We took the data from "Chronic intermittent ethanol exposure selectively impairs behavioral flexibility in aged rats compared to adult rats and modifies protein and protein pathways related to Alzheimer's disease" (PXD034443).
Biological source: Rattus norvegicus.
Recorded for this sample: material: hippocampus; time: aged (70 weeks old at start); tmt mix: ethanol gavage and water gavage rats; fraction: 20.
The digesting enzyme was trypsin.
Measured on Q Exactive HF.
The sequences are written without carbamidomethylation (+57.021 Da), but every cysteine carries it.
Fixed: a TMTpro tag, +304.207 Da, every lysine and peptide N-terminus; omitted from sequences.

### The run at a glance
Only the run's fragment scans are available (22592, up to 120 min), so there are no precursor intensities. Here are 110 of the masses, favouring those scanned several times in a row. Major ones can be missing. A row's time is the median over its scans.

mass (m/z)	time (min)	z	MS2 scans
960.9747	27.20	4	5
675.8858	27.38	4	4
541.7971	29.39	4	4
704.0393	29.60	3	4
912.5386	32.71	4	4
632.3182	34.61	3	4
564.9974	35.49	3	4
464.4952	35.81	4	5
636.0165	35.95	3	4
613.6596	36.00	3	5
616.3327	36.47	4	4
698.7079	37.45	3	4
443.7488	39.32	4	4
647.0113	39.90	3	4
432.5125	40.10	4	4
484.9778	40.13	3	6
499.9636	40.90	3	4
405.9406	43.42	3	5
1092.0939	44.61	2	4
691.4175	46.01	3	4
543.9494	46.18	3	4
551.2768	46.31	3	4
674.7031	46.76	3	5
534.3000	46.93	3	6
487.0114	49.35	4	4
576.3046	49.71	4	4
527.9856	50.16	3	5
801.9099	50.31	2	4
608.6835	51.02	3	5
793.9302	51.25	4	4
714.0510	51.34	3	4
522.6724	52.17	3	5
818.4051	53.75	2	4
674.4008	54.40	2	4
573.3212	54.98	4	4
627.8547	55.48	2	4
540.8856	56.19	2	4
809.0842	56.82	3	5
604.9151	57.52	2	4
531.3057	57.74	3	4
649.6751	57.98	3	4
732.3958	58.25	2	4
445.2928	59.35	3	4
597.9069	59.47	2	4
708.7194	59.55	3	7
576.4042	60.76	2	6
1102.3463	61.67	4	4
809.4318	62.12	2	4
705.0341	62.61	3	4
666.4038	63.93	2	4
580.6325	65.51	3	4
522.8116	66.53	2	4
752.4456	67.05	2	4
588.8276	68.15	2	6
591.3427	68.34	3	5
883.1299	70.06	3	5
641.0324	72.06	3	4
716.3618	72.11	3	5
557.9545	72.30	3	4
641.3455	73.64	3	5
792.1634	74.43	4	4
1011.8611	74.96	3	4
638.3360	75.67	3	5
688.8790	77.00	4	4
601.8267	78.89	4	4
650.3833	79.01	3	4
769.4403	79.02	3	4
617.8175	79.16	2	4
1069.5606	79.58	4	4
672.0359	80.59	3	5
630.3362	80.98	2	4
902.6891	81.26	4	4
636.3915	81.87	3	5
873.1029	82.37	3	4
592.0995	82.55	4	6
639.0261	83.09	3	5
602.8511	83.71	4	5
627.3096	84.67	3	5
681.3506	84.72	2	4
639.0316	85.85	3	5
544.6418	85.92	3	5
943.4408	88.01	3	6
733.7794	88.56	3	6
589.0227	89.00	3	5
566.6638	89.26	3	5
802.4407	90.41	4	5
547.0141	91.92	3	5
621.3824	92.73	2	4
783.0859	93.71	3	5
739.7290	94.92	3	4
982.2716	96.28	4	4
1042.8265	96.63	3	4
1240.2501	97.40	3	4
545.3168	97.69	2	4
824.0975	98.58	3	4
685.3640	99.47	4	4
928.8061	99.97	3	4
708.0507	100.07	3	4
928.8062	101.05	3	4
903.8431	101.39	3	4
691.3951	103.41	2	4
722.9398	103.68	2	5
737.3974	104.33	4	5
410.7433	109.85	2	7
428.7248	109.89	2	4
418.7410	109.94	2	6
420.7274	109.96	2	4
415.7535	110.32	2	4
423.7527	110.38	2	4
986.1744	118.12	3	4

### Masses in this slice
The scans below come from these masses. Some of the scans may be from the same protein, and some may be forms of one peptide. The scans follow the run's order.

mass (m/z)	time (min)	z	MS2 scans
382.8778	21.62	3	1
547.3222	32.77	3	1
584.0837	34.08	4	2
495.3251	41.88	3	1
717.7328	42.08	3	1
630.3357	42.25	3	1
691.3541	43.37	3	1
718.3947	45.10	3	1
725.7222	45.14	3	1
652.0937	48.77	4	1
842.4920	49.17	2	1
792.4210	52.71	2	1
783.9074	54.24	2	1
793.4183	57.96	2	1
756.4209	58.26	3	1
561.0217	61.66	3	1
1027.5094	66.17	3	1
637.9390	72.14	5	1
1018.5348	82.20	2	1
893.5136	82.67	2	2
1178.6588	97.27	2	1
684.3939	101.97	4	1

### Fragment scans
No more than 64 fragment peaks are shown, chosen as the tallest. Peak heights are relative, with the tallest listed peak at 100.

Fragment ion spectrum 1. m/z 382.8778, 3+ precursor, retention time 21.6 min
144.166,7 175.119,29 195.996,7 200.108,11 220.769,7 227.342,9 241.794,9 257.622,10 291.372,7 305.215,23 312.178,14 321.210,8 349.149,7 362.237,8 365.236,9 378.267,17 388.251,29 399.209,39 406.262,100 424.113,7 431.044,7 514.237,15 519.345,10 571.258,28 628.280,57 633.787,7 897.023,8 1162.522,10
Labelled peaks: 175.12 [y1 +R], 312.18 [y2 +H], 399.21 [y3 +S], 200.11 [y3^2], 514.24 [y4 +D], 257.62 [y4^2], 571.26 [y5 +G], 628.28 [y6 +G], 406.26 [b1 +T], 519.35 [b2 +L], 378.27 [a1], 305.22 [cleaved tag]
Top candidate: TLGGDSHR, confident, 99%
From: A-kinase anchor protein 12 (Akap12, Q5QD51)

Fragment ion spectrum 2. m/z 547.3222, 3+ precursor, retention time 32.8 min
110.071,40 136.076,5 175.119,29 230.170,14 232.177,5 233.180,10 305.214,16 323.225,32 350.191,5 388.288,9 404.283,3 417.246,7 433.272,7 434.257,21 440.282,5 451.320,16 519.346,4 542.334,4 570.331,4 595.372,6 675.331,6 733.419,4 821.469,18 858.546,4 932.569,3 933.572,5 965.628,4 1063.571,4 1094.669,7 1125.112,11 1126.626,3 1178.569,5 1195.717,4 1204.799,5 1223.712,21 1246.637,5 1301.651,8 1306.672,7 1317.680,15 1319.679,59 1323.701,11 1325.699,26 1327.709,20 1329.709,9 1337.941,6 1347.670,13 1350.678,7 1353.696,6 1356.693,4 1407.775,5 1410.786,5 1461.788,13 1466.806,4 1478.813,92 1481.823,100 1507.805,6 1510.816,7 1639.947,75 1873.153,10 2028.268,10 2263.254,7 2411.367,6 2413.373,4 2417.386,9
Labelled peaks: 175.12 [y1 +R], 417.25 [y3 +IE], 675.33 [y5 +EE], 404.28 [b1 +V], 965.63 [b3 +KE], 1094.67 [b4 +E], 1223.71 [b5 +E], 733.42 [b7^2 +IE], 1195.72 [a5], 1639.95 [prec], 305.21 [cleaved tag]
Top candidate: VKEEEIER, probable, 90%
From: Homer protein homolog 1 (Homer1, Q9Z214)

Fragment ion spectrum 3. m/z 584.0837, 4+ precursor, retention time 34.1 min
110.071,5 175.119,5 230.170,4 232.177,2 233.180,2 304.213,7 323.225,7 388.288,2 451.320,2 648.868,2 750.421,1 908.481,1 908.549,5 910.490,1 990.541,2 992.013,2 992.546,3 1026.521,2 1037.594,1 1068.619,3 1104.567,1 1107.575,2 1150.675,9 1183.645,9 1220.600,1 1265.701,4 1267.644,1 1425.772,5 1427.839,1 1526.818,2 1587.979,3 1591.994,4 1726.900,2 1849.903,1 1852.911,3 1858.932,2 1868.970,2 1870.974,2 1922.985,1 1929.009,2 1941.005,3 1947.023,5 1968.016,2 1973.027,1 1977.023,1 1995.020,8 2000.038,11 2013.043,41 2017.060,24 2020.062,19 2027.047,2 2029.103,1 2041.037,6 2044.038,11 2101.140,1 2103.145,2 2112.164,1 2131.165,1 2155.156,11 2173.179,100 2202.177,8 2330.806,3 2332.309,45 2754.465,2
Labelled peaks: 175.12 [y1 +R], 304.21 [y2^2 +K], 908.55 [y5 +TAE], 1037.59 [y6 +E], 1150.68 [y7 +L], 1265.70 [y8 +D], 1068.62 [b4], 1183.65 [b5 +D], 648.87 [b6^2 +L], 1425.77 [b7 +E], 1526.82 [b8 +T], 1726.90 [b10 +AE]
Top candidate: SKEDDLETAEKR, probable, 90%
From: A-kinase anchor protein 12 (Akap12, Q5QD51)

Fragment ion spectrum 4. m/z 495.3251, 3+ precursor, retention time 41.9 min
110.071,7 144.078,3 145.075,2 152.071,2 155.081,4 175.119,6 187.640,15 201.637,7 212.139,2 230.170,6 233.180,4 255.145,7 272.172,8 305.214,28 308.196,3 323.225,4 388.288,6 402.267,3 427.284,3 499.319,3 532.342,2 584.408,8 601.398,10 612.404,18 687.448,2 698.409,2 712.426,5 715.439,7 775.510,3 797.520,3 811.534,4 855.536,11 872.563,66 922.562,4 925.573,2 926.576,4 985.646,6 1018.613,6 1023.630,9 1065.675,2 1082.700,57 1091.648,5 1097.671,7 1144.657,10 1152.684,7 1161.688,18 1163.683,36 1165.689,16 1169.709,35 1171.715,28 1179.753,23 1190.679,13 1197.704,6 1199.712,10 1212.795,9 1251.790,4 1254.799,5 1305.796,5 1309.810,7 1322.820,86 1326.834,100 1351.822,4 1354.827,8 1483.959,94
Labelled peaks: 175.12 [y1 +R], 272.17 [y2 +P], 775.51 [y4 +AK], 872.56 [y5 +P], 985.65 [y6 +I], 1082.70 [y7 +P], 402.27 [b1 +P], 499.32 [b2 +P], 612.40 [b3 +I], 1212.80 [b6 +PAK], 255.15 [y2-17], 687.45 [y3-17], 855.54 [y5-17], 1065.68 [y7-17], 584.41 [a3], 1483.96 [prec], 308.20 [int. PIP], 601.40 [int. PAK], 811.53 [int. PIPAK], 305.21 [cleaved tag]
Top candidate: PPIPAKPR, probable, 90%; alternatively PPIAPKPR, unlikely, 5%
The evidence is split between these peptides.
From: Myelin-associated oligodendrocyte basic protein (Mobp, Q63327)

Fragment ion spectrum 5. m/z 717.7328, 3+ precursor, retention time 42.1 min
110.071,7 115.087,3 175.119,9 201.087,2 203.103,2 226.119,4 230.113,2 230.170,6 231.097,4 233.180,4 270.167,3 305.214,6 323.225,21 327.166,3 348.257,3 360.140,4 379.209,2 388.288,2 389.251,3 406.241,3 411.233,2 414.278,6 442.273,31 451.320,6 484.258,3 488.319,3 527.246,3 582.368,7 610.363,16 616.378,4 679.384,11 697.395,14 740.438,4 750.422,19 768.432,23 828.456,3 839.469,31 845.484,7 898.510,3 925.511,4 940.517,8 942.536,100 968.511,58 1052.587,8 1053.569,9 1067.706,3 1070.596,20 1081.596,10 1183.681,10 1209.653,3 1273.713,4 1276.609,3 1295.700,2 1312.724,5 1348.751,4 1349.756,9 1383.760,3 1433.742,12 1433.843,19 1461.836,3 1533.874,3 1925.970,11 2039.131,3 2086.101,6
Labelled peaks: 175.12 [y1 +R], 389.25 [y3 +TL], 488.32 [y4 +V], 616.38 [y5 +Q], 845.48 [y7 +QT], 942.54 [y8 +P], 1070.60 [y9 +Q], 1183.68 [y10 +I], 1312.72 [y11 +E], 1383.76 [y12 +A], 442.27 [b1 +H], 270.17 [b2^2 +P], 610.36 [b3 +A], 697.40 [b4 +S], 768.43 [b5 +A], 839.47 [b6 +A], 968.51 [b7 +E], 1081.60 [b8 +I], 1209.65 [b9 +Q], 828.46 [y7-17], 925.51 [y8-17], 1052.59 [y9-18], 1053.57 [y9-17], 1295.70 [y11-17], 679.38 [b4-18], 750.42 [b5-18], 411.23 [b6-18^2], 414.28 [a1], 582.37 [a3], 740.44 [a5], 940.52 [a7], 201.09 [int. AE], 226.12 [int. QP], 230.11 [int. QT], 327.17 [int. PQT], 527.25 [int. PASAAE], 110.07 [immonium H], 305.21 [cleaved tag]
Top candidate: HPASAAEIQPQTQVTLR, confident, 99%
From: Inactive tyrosine-protein kinase 7 (Ptk7, A0A8I6ALM9)

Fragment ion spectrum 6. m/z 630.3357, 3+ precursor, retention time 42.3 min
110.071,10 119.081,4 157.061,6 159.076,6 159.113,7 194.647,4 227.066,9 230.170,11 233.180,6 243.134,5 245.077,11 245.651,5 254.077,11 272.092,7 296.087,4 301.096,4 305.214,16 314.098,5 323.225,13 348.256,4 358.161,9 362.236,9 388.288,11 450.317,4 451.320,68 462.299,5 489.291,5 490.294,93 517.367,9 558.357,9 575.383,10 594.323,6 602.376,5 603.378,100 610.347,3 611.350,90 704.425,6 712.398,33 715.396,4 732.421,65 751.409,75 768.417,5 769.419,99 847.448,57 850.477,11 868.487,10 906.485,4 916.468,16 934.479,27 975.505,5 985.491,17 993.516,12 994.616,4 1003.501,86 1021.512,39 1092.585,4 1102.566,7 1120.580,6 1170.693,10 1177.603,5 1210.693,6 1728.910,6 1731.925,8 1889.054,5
Labelled peaks: 451.32 [y1 +K], 611.35 [y2 +C], 712.40 [y3 +T], 769.42 [y4 +G], 868.49 [y5 +V], 362.24 [b1 +G], 490.29 [b2 +Q], 603.38 [b3 +L], 732.42 [b4 +E], 847.45 [b5 +D], 934.48 [b6 +S], 1021.51 [b7 +S], 1120.58 [b8 +V], 1177.60 [b9 +G], 594.32 [y2-17], 751.41 [y4-18], 850.48 [y5-18], 715.40 [b4-17], 916.47 [b6-18], 1003.50 [b7-18], 1102.57 [b8-18], 462.30 [a2], 575.38 [a3], 704.43 [a4], 906.49 [a6], 993.52 [a7], 1092.59 [a8], 159.08 [int. GT], 227.07 [int. ED-18], 243.13 [int. LE], 245.08 [int. ED], 358.16 [int. LED], 305.21 [cleaved tag]
Top candidate: GQLEDSSVGTCK, confident, 99%
From: Sorting nexin-16 (Snx16, P57769)

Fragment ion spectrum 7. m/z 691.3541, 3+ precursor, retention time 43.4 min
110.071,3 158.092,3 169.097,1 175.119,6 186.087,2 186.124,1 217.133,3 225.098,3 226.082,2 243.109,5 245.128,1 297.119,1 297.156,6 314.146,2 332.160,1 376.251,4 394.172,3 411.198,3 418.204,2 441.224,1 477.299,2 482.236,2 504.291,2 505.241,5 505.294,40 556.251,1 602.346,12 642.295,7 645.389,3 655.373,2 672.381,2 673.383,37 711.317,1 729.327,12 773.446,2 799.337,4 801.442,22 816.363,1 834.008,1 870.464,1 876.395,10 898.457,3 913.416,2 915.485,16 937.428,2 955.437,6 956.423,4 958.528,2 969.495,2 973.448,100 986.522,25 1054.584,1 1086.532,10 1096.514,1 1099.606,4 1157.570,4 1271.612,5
Labelled peaks: 175.12 [y1 +R], 418.20 [y4 +AGD], 505.24 [y5 +S], 642.30 [y6 +H], 729.33 [y7 +S], 876.40 [y8 +F], 973.45 [y9 +P], 1086.53 [y10 +L], 1157.57 [y11 +A], 1271.61 [y12 +N], 376.25 [b1 +A], 505.29 [b2 +E], 602.35 [b3 +P], 673.38 [b4 +A], 801.44 [b5 +Q], 915.49 [b6 +N], 986.52 [b7 +A], 1099.61 [b8 +L], 158.09 [y1-17], 711.32 [y7-18], 955.44 [y9-18], 956.42 [y9-17], 655.37 [b4-18], 898.46 [b6-17], 969.50 [b7-17], 477.30 [a2], 645.39 [a4], 773.45 [a5], 958.53 [a7], 169.10 [int. PA], 186.09 [int. NA], 217.13 [int. PF-28], 225.10 [int. SH], 243.11 [int. QN], 245.13 [int. PF], 297.16 [int. PAQ], 314.15 [int. AQN], 332.16 [int. PFS], 411.20 [int. PAQN], 482.24 [int. PAQNA], 556.25 [int. PFSHS], 110.07 [immonium H]
Top candidate: AEPAQNALPFSHSAGDR, confident, 99%
From: Homer protein homolog 1 (Homer1, Q9Z214)

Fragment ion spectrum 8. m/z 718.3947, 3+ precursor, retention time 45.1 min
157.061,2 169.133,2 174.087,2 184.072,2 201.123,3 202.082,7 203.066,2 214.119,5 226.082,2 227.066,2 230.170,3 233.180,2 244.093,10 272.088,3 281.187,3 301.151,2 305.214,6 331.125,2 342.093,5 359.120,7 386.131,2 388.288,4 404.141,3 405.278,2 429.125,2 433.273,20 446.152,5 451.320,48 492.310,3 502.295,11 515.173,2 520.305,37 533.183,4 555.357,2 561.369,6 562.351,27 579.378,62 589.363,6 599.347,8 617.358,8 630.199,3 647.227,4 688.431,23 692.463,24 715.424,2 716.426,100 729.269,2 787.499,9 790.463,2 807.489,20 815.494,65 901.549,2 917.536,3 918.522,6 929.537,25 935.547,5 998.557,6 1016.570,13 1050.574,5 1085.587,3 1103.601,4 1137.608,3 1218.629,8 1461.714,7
Labelled peaks: 451.32 [y1 +K], 579.38 [y2 +Q], 692.46 [y3 +I], 807.49 [y4 +D], 935.55 [y5 +Q], 1050.57 [y6 +D], 1137.61 [y7 +S], 433.27 [b1 +Q], 520.31 [b2 +S], 617.36 [b3 +P], 716.43 [b4 +V], 815.49 [b5 +V], 929.54 [b6 +N], 1016.57 [b7 +S], 1103.60 [b8 +S], 1218.63 [b9 +D], 1461.71 [b11 +QD], 561.37 [y2-18], 562.35 [y2-17], 790.46 [y4-17], 917.54 [y5-18], 918.52 [y5-17], 502.30 [b2-18], 599.35 [b3-18], 998.56 [b7-18], 1085.59 [b8-18], 405.28 [a1], 492.31 [a2], 589.36 [a3], 688.43 [a4], 787.50 [a5], 901.55 [a6], 174.09 [int. NS-28], 184.07 [int. NS-18], 202.08 [int. NS], 203.07 [int. SD], 214.12 [int. VN], 244.09 [int. DQ], 301.15 [int. VNS], 331.13 [int. SDQ], 359.12 [int. DQD], 404.14 [int. NSSD], 446.15 [int. SDQD], 305.21 [cleaved tag]
Top candidate: QSPVVNSSDQDIQK, confident, 99%
From: RAB11-binding protein RELCH (Relch, A0A8I5ZRA1)

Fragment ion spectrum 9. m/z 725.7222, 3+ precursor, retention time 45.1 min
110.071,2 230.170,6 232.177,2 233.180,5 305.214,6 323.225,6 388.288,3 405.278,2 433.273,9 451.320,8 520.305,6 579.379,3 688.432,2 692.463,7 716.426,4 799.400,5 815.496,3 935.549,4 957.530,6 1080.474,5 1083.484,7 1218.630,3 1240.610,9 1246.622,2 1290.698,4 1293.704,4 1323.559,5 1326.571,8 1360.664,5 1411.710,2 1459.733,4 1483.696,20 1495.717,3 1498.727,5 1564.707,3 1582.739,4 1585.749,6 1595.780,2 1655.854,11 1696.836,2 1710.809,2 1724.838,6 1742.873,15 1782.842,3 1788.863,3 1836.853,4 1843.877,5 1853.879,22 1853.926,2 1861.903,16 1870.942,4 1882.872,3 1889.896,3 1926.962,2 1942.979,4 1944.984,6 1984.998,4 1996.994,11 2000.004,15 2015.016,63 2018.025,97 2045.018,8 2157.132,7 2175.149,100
Against scan 8, this peptide measures about 21.98 Da heavier. Recurring here: that scan's b1, b2, b4, b5, y1, y2, y3 and y5. Shifted by that mass: that scan's b9 to 1240.61, b11 to 1483.70.
Labelled peaks: 451.32 [y1 +K], 579.38 [y2 +Q], 692.46 [y3 +I], 935.55 [y5 +QD], 1246.62 [y8 +SSD(+21.98)], 1360.66 [y9 +N], 1459.73 [y10 +V], 1655.85 [y12 +PV], 1742.87 [y13 +S], 433.27 [b1 +Q], 520.31 [b2 +S], 716.43 [b4 +PV], 815.50 [b5 +V], 1240.61 [b9], 1483.70 [b11 +QD], 1724.84 [b13 +IQ], 405.28 [a1], 688.43 [a4], 1696.84 [a13], 2175.15 [prec], 305.21 [cleaved tag]
Top candidate: QSPVVNSSDQDIQK, carrying a sodium ion in place of a proton (+21.982 Da) at an undetermined site, probable, 90%
From: RAB11-binding protein RELCH (Relch, A0A8I5ZRA1)

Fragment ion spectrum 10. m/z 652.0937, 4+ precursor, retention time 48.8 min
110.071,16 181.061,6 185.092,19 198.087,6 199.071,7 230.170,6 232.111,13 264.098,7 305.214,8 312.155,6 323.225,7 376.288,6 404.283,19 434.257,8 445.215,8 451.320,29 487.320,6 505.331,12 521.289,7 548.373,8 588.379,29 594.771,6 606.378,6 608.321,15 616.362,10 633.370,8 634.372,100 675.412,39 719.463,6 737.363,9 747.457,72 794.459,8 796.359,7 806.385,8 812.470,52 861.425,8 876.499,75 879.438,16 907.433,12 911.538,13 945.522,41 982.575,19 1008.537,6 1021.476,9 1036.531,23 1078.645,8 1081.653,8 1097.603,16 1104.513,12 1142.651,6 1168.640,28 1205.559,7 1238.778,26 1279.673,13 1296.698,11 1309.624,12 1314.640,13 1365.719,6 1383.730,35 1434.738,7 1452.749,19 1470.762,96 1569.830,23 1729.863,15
Labelled peaks: 451.32 [y1 +K], 588.38 [y2 +H], 675.41 [y3 +S], 812.47 [y4 +H], 911.54 [y5 +V], 982.58 [y6 +A], 1097.60 [y7 +N(+0.98)], 1168.64 [y8 +A], 1296.70 [y9 +Q], 1383.73 [y10 +S], 1470.76 [y11 +S], 1569.83 [y12 +V], 1729.86 [y13 +C], 404.28 [b1 +V], 505.33 [b2 +T], 634.37 [b3 +E], 747.46 [b4 +L], 876.50 [b5 +E], 1036.53 [b6 +C], 794.46 [y4-18], 1279.67 [y9-17], 1365.72 [y10-18], 1452.75 [y11-18], 487.32 [b2-18], 616.36 [b3-18], 376.29 [a1], 606.38 [a3], 719.46 [a4], 1008.54 [a6], 110.07 [immonium H], 305.21 [cleaved tag]
Top candidate: VTELECVSSQAN(+0.98)AVHSHK, confident, 99%
From: Homer protein homolog 1 (Homer1, Q9Z214)

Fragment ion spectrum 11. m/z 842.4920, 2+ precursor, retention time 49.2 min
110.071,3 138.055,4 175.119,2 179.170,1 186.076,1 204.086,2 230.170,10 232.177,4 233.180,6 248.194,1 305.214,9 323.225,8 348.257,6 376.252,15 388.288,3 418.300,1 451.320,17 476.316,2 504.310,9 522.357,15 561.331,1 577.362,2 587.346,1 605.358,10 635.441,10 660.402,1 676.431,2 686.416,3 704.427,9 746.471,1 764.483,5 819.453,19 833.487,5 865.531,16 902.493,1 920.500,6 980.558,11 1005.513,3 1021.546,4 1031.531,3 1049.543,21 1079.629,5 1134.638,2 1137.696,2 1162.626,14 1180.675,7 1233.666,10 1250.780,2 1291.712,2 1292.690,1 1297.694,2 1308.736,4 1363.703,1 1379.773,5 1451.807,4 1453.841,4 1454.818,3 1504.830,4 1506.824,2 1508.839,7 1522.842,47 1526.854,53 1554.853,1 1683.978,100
Labelled peaks: 451.32 [y1 +K], 522.36 [y2 +A], 635.44 [y3 +I], 764.48 [y4 +E], 865.53 [y5 +T], 980.56 [y6 +D], 1079.63 [y7 +V], 1180.68 [y8 +T], 1308.74 [y9 +Q], 376.25 [b1 +A], 504.31 [b2 +Q], 605.36 [b3 +T], 704.43 [b4 +V], 819.45 [b5 +D], 920.50 [b6 +T], 1049.54 [b7 +E], 1162.63 [b8 +I], 1233.67 [b9 +A], 746.47 [y4-18], 1291.71 [y9-17], 587.35 [b3-18], 686.42 [b4-18], 902.49 [b6-18], 1031.53 [b7-18], 348.26 [a1], 476.32 [a2], 577.36 [a3], 676.43 [a4], 1021.55 [a7], 1134.64 [a8], 833.49 [prec-18^2], 1683.98 [prec], 305.21 [cleaved tag]
Top candidate: AQTVDTEIAK, confident, 99%
From: Serine/threonine-protein phosphatase 4 regulatory subunit 1 (Ppp4r1, Q8VI02)

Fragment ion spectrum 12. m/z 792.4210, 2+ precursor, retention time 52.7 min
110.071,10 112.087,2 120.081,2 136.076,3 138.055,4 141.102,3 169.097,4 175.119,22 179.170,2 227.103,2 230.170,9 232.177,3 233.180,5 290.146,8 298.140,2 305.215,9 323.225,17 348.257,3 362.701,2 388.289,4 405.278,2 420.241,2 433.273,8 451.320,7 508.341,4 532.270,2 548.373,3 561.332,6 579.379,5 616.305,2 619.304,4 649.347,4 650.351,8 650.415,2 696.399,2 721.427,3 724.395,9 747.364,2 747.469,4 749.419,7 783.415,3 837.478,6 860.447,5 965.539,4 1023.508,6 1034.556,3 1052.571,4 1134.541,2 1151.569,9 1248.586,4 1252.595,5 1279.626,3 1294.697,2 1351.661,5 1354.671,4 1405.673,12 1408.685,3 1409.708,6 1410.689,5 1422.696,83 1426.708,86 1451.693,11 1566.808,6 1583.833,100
Labelled peaks: 175.12 [y1 +R], 290.15 [y2 +D], 532.27 [y4 +IE], 619.30 [y5 +S], 747.36 [y6 +Q], 860.45 [y7 +L], 1023.51 [y8 +Y], 1151.57 [y9 +Q], 433.27 [b1 +Q], 561.33 [b2 +Q], 724.40 [b3 +Y], 837.48 [b4 +L], 965.54 [b5 +Q], 1052.57 [b6 +S], 1294.70 [b8 +IE], 1134.54 [y9-17], 1034.56 [b6-18], 405.28 [a1], 696.40 [a3], 783.42 [prec-18^2], 1583.83 [prec], 112.09 [immonium R-17], 136.08 [immonium Y], 305.22 [cleaved tag]
Top candidate: QQYLQSIEDR, confident, 99%
From: Succinate dehydrogenase [ubiquinone] iron-sulfur subunit, mitochondrial (Sdhb, P21913)

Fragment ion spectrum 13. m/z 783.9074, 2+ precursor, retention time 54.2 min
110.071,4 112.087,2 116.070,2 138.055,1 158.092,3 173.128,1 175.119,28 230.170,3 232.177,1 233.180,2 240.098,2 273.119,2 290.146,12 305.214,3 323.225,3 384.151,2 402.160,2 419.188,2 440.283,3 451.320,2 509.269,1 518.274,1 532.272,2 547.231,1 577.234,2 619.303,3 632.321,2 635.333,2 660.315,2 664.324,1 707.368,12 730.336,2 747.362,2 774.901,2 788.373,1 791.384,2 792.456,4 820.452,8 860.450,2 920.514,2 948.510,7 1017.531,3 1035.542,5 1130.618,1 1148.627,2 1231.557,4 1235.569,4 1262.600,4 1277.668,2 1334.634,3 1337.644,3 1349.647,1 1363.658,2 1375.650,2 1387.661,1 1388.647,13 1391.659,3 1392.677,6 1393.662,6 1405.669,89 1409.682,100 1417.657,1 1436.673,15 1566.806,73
Labelled peaks: 175.12 [y1 +R], 290.15 [y2 +D], 419.19 [y3 +E], 532.27 [y4 +I], 619.30 [y5 +S], 747.36 [y6 +Q], 860.45 [y7 +L], 707.37 [b3 +Q(-17.03)QY], 820.45 [b4 +L], 948.51 [b5 +Q], 1035.54 [b6 +S], 1148.63 [b7 +I], 1277.67 [b8 +E], 158.09 [y1-17], 273.12 [y2-17], 402.16 [y3-17], 730.34 [y6-17], 1017.53 [b6-18], 1130.62 [b7-18], 792.46 [a4], 920.51 [a5], 774.90 [prec-18^2], 1566.81 [prec], 112.09 [immonium R-17], 305.21 [cleaved tag]
Top candidate: Q(-17.03)QYLQSIEDR, unlikely, 35%; alternatively QQ(-17.03)YLQSIEDR, unlikely, 35%
The peaks do not settle the modification site.
From: Succinate dehydrogenase [ubiquinone] iron-sulfur subunit, mitochondrial (Sdhb, P21913), if the peptide is right

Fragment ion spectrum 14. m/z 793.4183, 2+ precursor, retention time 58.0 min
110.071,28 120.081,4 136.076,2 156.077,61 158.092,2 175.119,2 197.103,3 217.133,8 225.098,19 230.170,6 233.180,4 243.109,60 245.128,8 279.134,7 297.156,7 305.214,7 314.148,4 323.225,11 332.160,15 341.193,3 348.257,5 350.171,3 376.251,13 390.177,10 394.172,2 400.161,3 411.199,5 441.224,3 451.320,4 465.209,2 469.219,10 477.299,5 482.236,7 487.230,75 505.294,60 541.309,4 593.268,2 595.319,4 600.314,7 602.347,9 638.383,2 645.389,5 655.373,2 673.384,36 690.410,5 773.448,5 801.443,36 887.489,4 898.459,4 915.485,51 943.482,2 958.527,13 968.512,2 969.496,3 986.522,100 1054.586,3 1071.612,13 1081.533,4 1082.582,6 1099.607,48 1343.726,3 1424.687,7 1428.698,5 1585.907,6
Compared with scan 7, this peptide measures about 486.22 Da lighter. Recurring here: scan 7's b1, b2, b3, b4, b5, b6, b7 and b8. Shifted by that mass: that scan's y6 to 156.08 (y1 here), y7 to 243.11 (y2 here), y8 to 390.18 (y3 here), y9 to 487.23 (y4 here), y10 to 600.31 (y5 here).
Labelled peaks: 156.08 [y1 +H], 243.11 [y2 +S], 390.18 [y3 +F], 487.23 [y4 +P], 600.31 [y5 +L], 1081.53 [y10], 376.25 [b1 +A], 505.29 [b2 +E], 602.35 [b3 +P], 673.38 [b4 +A], 801.44 [b5 +Q], 915.49 [b6 +N], 986.52 [b7 +A], 1099.61 [b8 +L], 1343.73 [b10 +PF], 225.10 [y2-18], 469.22 [y4-18], 655.37 [b4-18], 898.46 [b6-17], 968.51 [b7-18], 969.50 [b7-17], 1082.58 [b8-17], 348.26 [a1], 477.30 [a2], 645.39 [a4], 773.45 [a5], 887.49 [a6], 958.53 [a7], 1071.61 [a8], 217.13 [int. PF-28], 245.13 [int. PF], 297.16 [int. PAQ], 314.15 [int. AQN], 332.16 [int. PFS], 411.20 [int. PAQN], 482.24 [int. PAQNA], 595.32 [int. PAQNAL], 110.07 [immonium H], 120.08 [immonium F], 305.21 [cleaved tag]
Top candidate: AEPAQNALPFSH, confident, 99%
From: Homer protein homolog 1 (Homer1, Q9Z214)

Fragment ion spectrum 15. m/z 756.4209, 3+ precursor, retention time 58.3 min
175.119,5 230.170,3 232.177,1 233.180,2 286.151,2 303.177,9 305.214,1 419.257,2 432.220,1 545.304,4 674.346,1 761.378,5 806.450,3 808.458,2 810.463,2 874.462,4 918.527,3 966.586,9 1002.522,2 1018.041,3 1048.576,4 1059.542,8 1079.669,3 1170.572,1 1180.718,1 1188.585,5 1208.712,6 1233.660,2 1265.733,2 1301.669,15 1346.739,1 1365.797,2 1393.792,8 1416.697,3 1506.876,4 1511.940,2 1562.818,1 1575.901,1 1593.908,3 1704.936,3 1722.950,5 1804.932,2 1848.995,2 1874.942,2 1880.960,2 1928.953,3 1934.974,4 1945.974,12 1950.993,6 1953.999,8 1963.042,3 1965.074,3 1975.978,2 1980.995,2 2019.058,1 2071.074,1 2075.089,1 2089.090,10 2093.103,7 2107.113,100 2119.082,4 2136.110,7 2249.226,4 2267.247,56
Labelled peaks: 175.12 [y1 +R], 303.18 [y2 +Q], 432.22 [y3 +E], 545.30 [y4 +L], 674.35 [y5 +E], 761.38 [y6 +S], 874.46 [y7 +L], 1002.52 [y8 +Q], 1059.54 [y9 +G], 1188.59 [y10 +E], 1301.67 [y11 +L], 1416.70 [y12 +D], 1849.00 [y13 +K], 419.26 [b1 +N], 966.59 [b3 +KD], 1079.67 [b4 +L], 1208.71 [b5 +E], 1265.73 [b6 +G], 1393.79 [b7 +Q], 1506.88 [b8 +L], 1593.91 [b9 +S], 1722.95 [b10 +E], 918.53 [b11^2 +L], 1965.07 [b12 +E], 286.15 [y2-17], 1170.57 [y10-18], 1575.90 [b9-18], 1704.94 [b10-18], 1180.72 [a5], 1365.80 [a7], 2267.25 [prec], 305.21 [cleaved tag]
Top candidate: NKDLEGQLSELEQR, confident, 99%
From: Homer protein homolog 1 (Homer1, Q9Z214)

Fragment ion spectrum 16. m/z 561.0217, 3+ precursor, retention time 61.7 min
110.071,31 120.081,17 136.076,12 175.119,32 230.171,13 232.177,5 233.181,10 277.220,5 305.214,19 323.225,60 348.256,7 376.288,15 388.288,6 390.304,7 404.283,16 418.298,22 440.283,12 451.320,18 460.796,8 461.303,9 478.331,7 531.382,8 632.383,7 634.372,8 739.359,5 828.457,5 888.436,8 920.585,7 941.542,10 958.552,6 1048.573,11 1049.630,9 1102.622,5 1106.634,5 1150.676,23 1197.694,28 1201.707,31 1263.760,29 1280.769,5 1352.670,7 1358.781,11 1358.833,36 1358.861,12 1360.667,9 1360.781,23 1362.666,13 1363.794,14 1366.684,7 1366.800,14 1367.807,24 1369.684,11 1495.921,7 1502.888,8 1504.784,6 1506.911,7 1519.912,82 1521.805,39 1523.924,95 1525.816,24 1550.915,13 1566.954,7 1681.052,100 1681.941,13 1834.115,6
Labelled peaks: -
Top candidate: not identified

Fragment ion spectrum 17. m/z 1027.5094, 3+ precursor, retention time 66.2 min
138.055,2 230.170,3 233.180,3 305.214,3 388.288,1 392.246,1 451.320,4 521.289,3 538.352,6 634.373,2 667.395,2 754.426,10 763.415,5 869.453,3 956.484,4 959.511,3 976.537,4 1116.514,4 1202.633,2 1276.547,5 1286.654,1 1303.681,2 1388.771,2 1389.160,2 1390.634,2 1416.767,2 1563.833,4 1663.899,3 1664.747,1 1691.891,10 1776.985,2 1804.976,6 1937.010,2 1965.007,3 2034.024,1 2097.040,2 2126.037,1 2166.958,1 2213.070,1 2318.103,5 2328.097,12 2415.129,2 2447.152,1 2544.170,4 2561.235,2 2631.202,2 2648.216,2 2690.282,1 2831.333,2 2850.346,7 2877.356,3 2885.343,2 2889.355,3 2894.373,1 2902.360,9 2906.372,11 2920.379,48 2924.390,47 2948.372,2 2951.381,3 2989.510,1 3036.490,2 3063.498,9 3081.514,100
Labelled peaks: 451.32 [y1 +K], 538.35 [y2 +S], 667.40 [y3 +E], 754.43 [y4 +S], 869.45 [y5 +D], 956.48 [y6 +S], 1116.51 [y7 +C], 1276.55 [y8 +C], 1664.75 [y11 +FQL], 2318.10 [y17], 2447.15 [y18 +E], 392.25 [b1 +S], 521.29 [b2 +E], 634.37 [b3 +I], 763.42 [b4 +E], 976.54 [b6 +GR], 1202.63 [b8 +PE], 1303.68 [b9 +T], 1416.77 [b10 +I], 1563.83 [b11 +F], 1691.89 [b12 +Q], 1804.98 [b13 +L], 1965.01 [b14 +C], 959.51 [b6-17], 1286.65 [b9-17], 1388.77 [a10], 1663.90 [a12], 1776.99 [a13], 1937.01 [a14], 305.21 [cleaved tag]
Top candidate: SEIEGRPETIFQLCCSDSESK, confident, 99%
From: TIAM Rac1 associated GEF 2 (Tiam2, D3ZMS5)

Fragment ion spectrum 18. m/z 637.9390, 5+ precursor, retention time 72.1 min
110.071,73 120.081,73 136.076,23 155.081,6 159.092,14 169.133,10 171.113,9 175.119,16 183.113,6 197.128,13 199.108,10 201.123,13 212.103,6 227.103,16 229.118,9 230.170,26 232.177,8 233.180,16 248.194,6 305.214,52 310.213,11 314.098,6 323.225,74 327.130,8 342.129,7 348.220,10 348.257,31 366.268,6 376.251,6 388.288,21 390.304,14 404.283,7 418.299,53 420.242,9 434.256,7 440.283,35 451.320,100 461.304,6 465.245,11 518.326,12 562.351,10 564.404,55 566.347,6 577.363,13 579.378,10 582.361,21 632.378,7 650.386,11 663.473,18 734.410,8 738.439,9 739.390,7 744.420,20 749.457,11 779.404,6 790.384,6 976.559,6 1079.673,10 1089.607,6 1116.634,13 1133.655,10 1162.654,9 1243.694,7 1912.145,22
Labelled peaks: -
Top candidate: no confident match

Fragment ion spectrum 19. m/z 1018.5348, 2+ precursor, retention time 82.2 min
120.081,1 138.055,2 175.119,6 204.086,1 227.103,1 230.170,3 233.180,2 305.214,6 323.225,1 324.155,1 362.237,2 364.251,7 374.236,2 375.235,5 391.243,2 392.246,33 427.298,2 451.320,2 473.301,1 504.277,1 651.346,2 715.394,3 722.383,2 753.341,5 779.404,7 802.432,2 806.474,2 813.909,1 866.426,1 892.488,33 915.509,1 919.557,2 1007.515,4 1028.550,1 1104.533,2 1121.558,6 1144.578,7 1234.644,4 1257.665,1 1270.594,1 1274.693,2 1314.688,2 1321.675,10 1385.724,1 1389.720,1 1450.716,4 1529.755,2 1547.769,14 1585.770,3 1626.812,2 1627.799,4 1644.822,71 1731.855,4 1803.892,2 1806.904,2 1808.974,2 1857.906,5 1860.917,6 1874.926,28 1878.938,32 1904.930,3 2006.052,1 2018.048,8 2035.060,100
Labelled peaks: 175.12 [y1 +R], 375.24 [y3 +SL], 504.28 [y4 +E], 651.35 [y5 +F], 722.38 [y6 +A], 779.40 [y7 +G], 892.49 [y8 +L], 1007.52 [y9 +D], 1121.56 [y10 +N], 1234.64 [y11 +L], 1321.68 [y12 +S], 1450.72 [y13 +E], 1547.77 [y14 +P], 1644.82 [y15 +P], 392.25 [b1 +S], 715.39 [b4 +PPE], 802.43 [b5 +S], 915.51 [b6 +L], 1144.58 [b8 +ND], 1257.67 [b9 +L], 1314.69 [b10 +G], 1385.72 [b11 +A], 1104.53 [y10-17], 1529.76 [y14-18], 1626.81 [y15-18], 1627.80 [y15-17], 813.91 [y15-18^2], 364.25 [a1], 227.10 [int. PE], 324.16 [int. PPE], 120.08 [immonium F], 305.21 [cleaved tag]
Top candidate: SPPESLNDLGAFESLR, confident, 99%
From: Syndetin (Vps50, F1LSG8)

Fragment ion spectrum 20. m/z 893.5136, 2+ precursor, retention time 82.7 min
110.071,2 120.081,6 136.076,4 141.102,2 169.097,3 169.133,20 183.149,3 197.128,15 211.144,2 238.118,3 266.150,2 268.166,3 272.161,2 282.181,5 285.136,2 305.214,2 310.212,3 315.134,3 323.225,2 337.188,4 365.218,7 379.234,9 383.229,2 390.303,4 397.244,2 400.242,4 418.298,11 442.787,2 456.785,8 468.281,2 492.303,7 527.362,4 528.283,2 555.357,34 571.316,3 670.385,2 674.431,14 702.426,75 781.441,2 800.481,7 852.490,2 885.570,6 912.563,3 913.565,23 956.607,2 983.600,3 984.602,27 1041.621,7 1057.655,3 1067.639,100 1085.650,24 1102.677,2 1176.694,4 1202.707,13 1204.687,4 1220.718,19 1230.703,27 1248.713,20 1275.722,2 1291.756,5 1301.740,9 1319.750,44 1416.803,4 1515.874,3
Labelled peaks: -
Top candidate: unassigned

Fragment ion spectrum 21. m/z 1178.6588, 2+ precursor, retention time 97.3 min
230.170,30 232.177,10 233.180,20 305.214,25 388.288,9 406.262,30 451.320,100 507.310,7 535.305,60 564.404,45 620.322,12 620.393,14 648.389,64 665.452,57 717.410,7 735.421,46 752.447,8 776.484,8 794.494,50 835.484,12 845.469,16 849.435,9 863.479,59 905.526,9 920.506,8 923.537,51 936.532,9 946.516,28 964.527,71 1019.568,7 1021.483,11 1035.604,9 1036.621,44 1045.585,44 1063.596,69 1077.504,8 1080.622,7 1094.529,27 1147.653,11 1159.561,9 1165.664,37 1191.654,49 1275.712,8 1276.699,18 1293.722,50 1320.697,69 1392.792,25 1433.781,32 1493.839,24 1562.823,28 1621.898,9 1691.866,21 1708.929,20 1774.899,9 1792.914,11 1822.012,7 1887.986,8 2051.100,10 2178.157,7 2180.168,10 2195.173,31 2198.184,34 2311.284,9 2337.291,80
Labelled peaks: 451.32 [y1 +K], 564.40 [y2 +L], 665.45 [y3 +T], 794.49 [y4 +E], 923.54 [y5 +E], 1036.62 [y6 +L], 1165.66 [y7 +E], 1293.72 [y8 +Q], 1392.79 [y9 +V], 1493.84 [y10 +T], 1621.90 [y11 +Q], 1708.93 [y12 +S], 1822.01 [y13 +L], 406.26 [b1 +T], 535.31 [b2 +E], 648.39 [b3 +L], 735.42 [b4 +S], 863.48 [b5 +Q], 964.53 [b6 +T], 1063.60 [b7 +V], 1191.65 [b8 +Q], 1320.70 [b9 +E], 1433.78 [b10 +L], 1562.82 [b11 +E], 1691.87 [b12 +E], 1792.91 [b13 +T], 776.48 [y4-18], 905.53 [y5-18], 1147.65 [y7-18], 1275.71 [y8-18], 1276.70 [y8-17], 717.41 [b4-18], 845.47 [b5-18], 946.52 [b6-18], 1045.59 [b7-18], 1774.90 [b13-18], 1887.99 [b14-18], 507.31 [a2], 620.39 [a3], 835.48 [a5], 936.53 [a6], 1035.60 [a7], 305.21 [cleaved tag]
Top candidate: TELSQTVQELEETLK, confident, 99%
From: Homer protein homolog 1 (Homer1, Q9Z214)

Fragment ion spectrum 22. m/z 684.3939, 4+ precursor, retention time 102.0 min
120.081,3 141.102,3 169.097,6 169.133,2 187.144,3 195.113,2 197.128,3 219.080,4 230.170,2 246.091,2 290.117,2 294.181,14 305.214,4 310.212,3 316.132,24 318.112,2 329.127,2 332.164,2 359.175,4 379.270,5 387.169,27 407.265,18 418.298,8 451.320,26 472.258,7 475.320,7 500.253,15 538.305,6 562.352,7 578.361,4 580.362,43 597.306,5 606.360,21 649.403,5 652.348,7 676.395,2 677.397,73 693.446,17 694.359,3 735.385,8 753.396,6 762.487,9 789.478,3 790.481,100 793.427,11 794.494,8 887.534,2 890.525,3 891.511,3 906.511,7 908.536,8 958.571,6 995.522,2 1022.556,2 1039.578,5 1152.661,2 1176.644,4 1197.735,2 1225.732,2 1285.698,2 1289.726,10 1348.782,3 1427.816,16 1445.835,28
Labelled peaks: 451.32 [y1 +K], 580.36 [y2 +E], 693.45 [y3 +L], 794.49 [y4 +T], 908.54 [y5 +N], 1039.58 [y6 +M], 1152.66 [y7 +I], 1348.78 [y9 +PV], 1445.84 [y10 +P], 418.30 [b1 +I], 475.32 [b2 +G], 606.36 [b3 +M], 677.40 [b4 +A], 790.48 [b5 +I], 887.53 [b6 +P], 958.57 [b7 +A], 1176.64 [b9 +M(+15.99)A], 1289.73 [b10 +I], 562.35 [y2-18], 890.53 [y5-18], 891.51 [y5-17], 1022.56 [y6-17], 1427.82 [y10-18], 1225.73 [b10-64], 578.36 [a3], 649.40 [a4], 762.49 [a5], 141.10 [int. PA-28], 169.10 [int. PA], 169.13 [int. PV-28], 195.11 [int. PP], 197.13 [int. PV], 219.08 [int. AM(+15.99)], 246.09 [int. MN], 290.12 [int. AM(+15.99)A], 294.18 [int. PPV], 310.21 [int. PVI], 316.13 [int. PAM(+15.99)], 332.16 [int. M(+15.99)AI], 359.18 [int. IMN], 387.17 [int. PAM(+15.99)A], 407.27 [int. IPPV], 500.25 [int. PAM(+15.99)AI], 538.31 [int. PPVIM], 597.31 [int. PAM(+15.99)AIP], 652.35 [int. PPVIMN], 305.21 [cleaved tag]
Top candidate: IGMAIPAM(+15.99)AIPPVIMNTLEK, confident, 99%
From: Sideroflexin-3 (Sfxn3, Q9JHY2)

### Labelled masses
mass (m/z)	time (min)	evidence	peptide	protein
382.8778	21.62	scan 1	TLGGDSHR	Akap12
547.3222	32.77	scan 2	VKEEEIER	Homer1
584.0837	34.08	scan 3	SKEDDLETAEKR	Akap12
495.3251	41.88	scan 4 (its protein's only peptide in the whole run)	PPIPAKPR	Mobp (rests on one peptide)
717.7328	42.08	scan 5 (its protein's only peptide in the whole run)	HPASAAEIQPQTQVTLR	Ptk7 (rests on one peptide)
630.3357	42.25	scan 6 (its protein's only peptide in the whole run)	GQLEDSSVGTCK	Snx16 (rests on one peptide)
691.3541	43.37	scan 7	AEPAQNALPFSHSAGDR	Homer1
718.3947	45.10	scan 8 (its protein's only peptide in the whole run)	QSPVVNSSDQDIQK	Relch (rests on one peptide)
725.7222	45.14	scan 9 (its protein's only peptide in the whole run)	QSPVVNSSDQDIQK, carrying a sodium ion in place of a proton (+21.982 Da) at an undetermined site	Relch (rests on one peptide)
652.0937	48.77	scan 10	VTELECVSSQAN(+0.98)AVHSHK	Homer1
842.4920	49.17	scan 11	AQTVDTEIAK	Ppp4r1
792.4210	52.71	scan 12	QQYLQSIEDR	Sdhb
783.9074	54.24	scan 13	Q(-17.03)QYLQSIEDR (only a guess)	Sdhb, if the peptide is right
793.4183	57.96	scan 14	AEPAQNALPFSH	Homer1
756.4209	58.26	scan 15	NKDLEGQLSELEQR	Homer1
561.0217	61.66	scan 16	not assigned	-
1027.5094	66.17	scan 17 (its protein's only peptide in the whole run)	SEIEGRPETIFQLCCSDSESK	Tiam2 (rests on one peptide)
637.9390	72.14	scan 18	not assigned	-
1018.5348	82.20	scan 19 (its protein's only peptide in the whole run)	SPPESLNDLGAFESLR	Vps50 (rests on one peptide)
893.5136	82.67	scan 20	not assigned	-
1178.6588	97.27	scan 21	TELSQTVQELEETLK	Homer1
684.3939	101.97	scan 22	IGMAIPAM(+15.99)AIPPVIMNTLEK	Sfxn3

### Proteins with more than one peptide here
- Scans 1 and 3: 2 peptides of A-kinase anchor protein 12 (Akap12, Q5QD51). These scans cover residues 304-315 and 693-700 of its 1687 residues.
- Scans 2, 7, 10, 14, 15 and 21: 6 peptides of Homer protein homolog 1 (Homer1, Q9Z214). These scans cover residues 164-180, 241-281 and 310-323 of its 366 residues.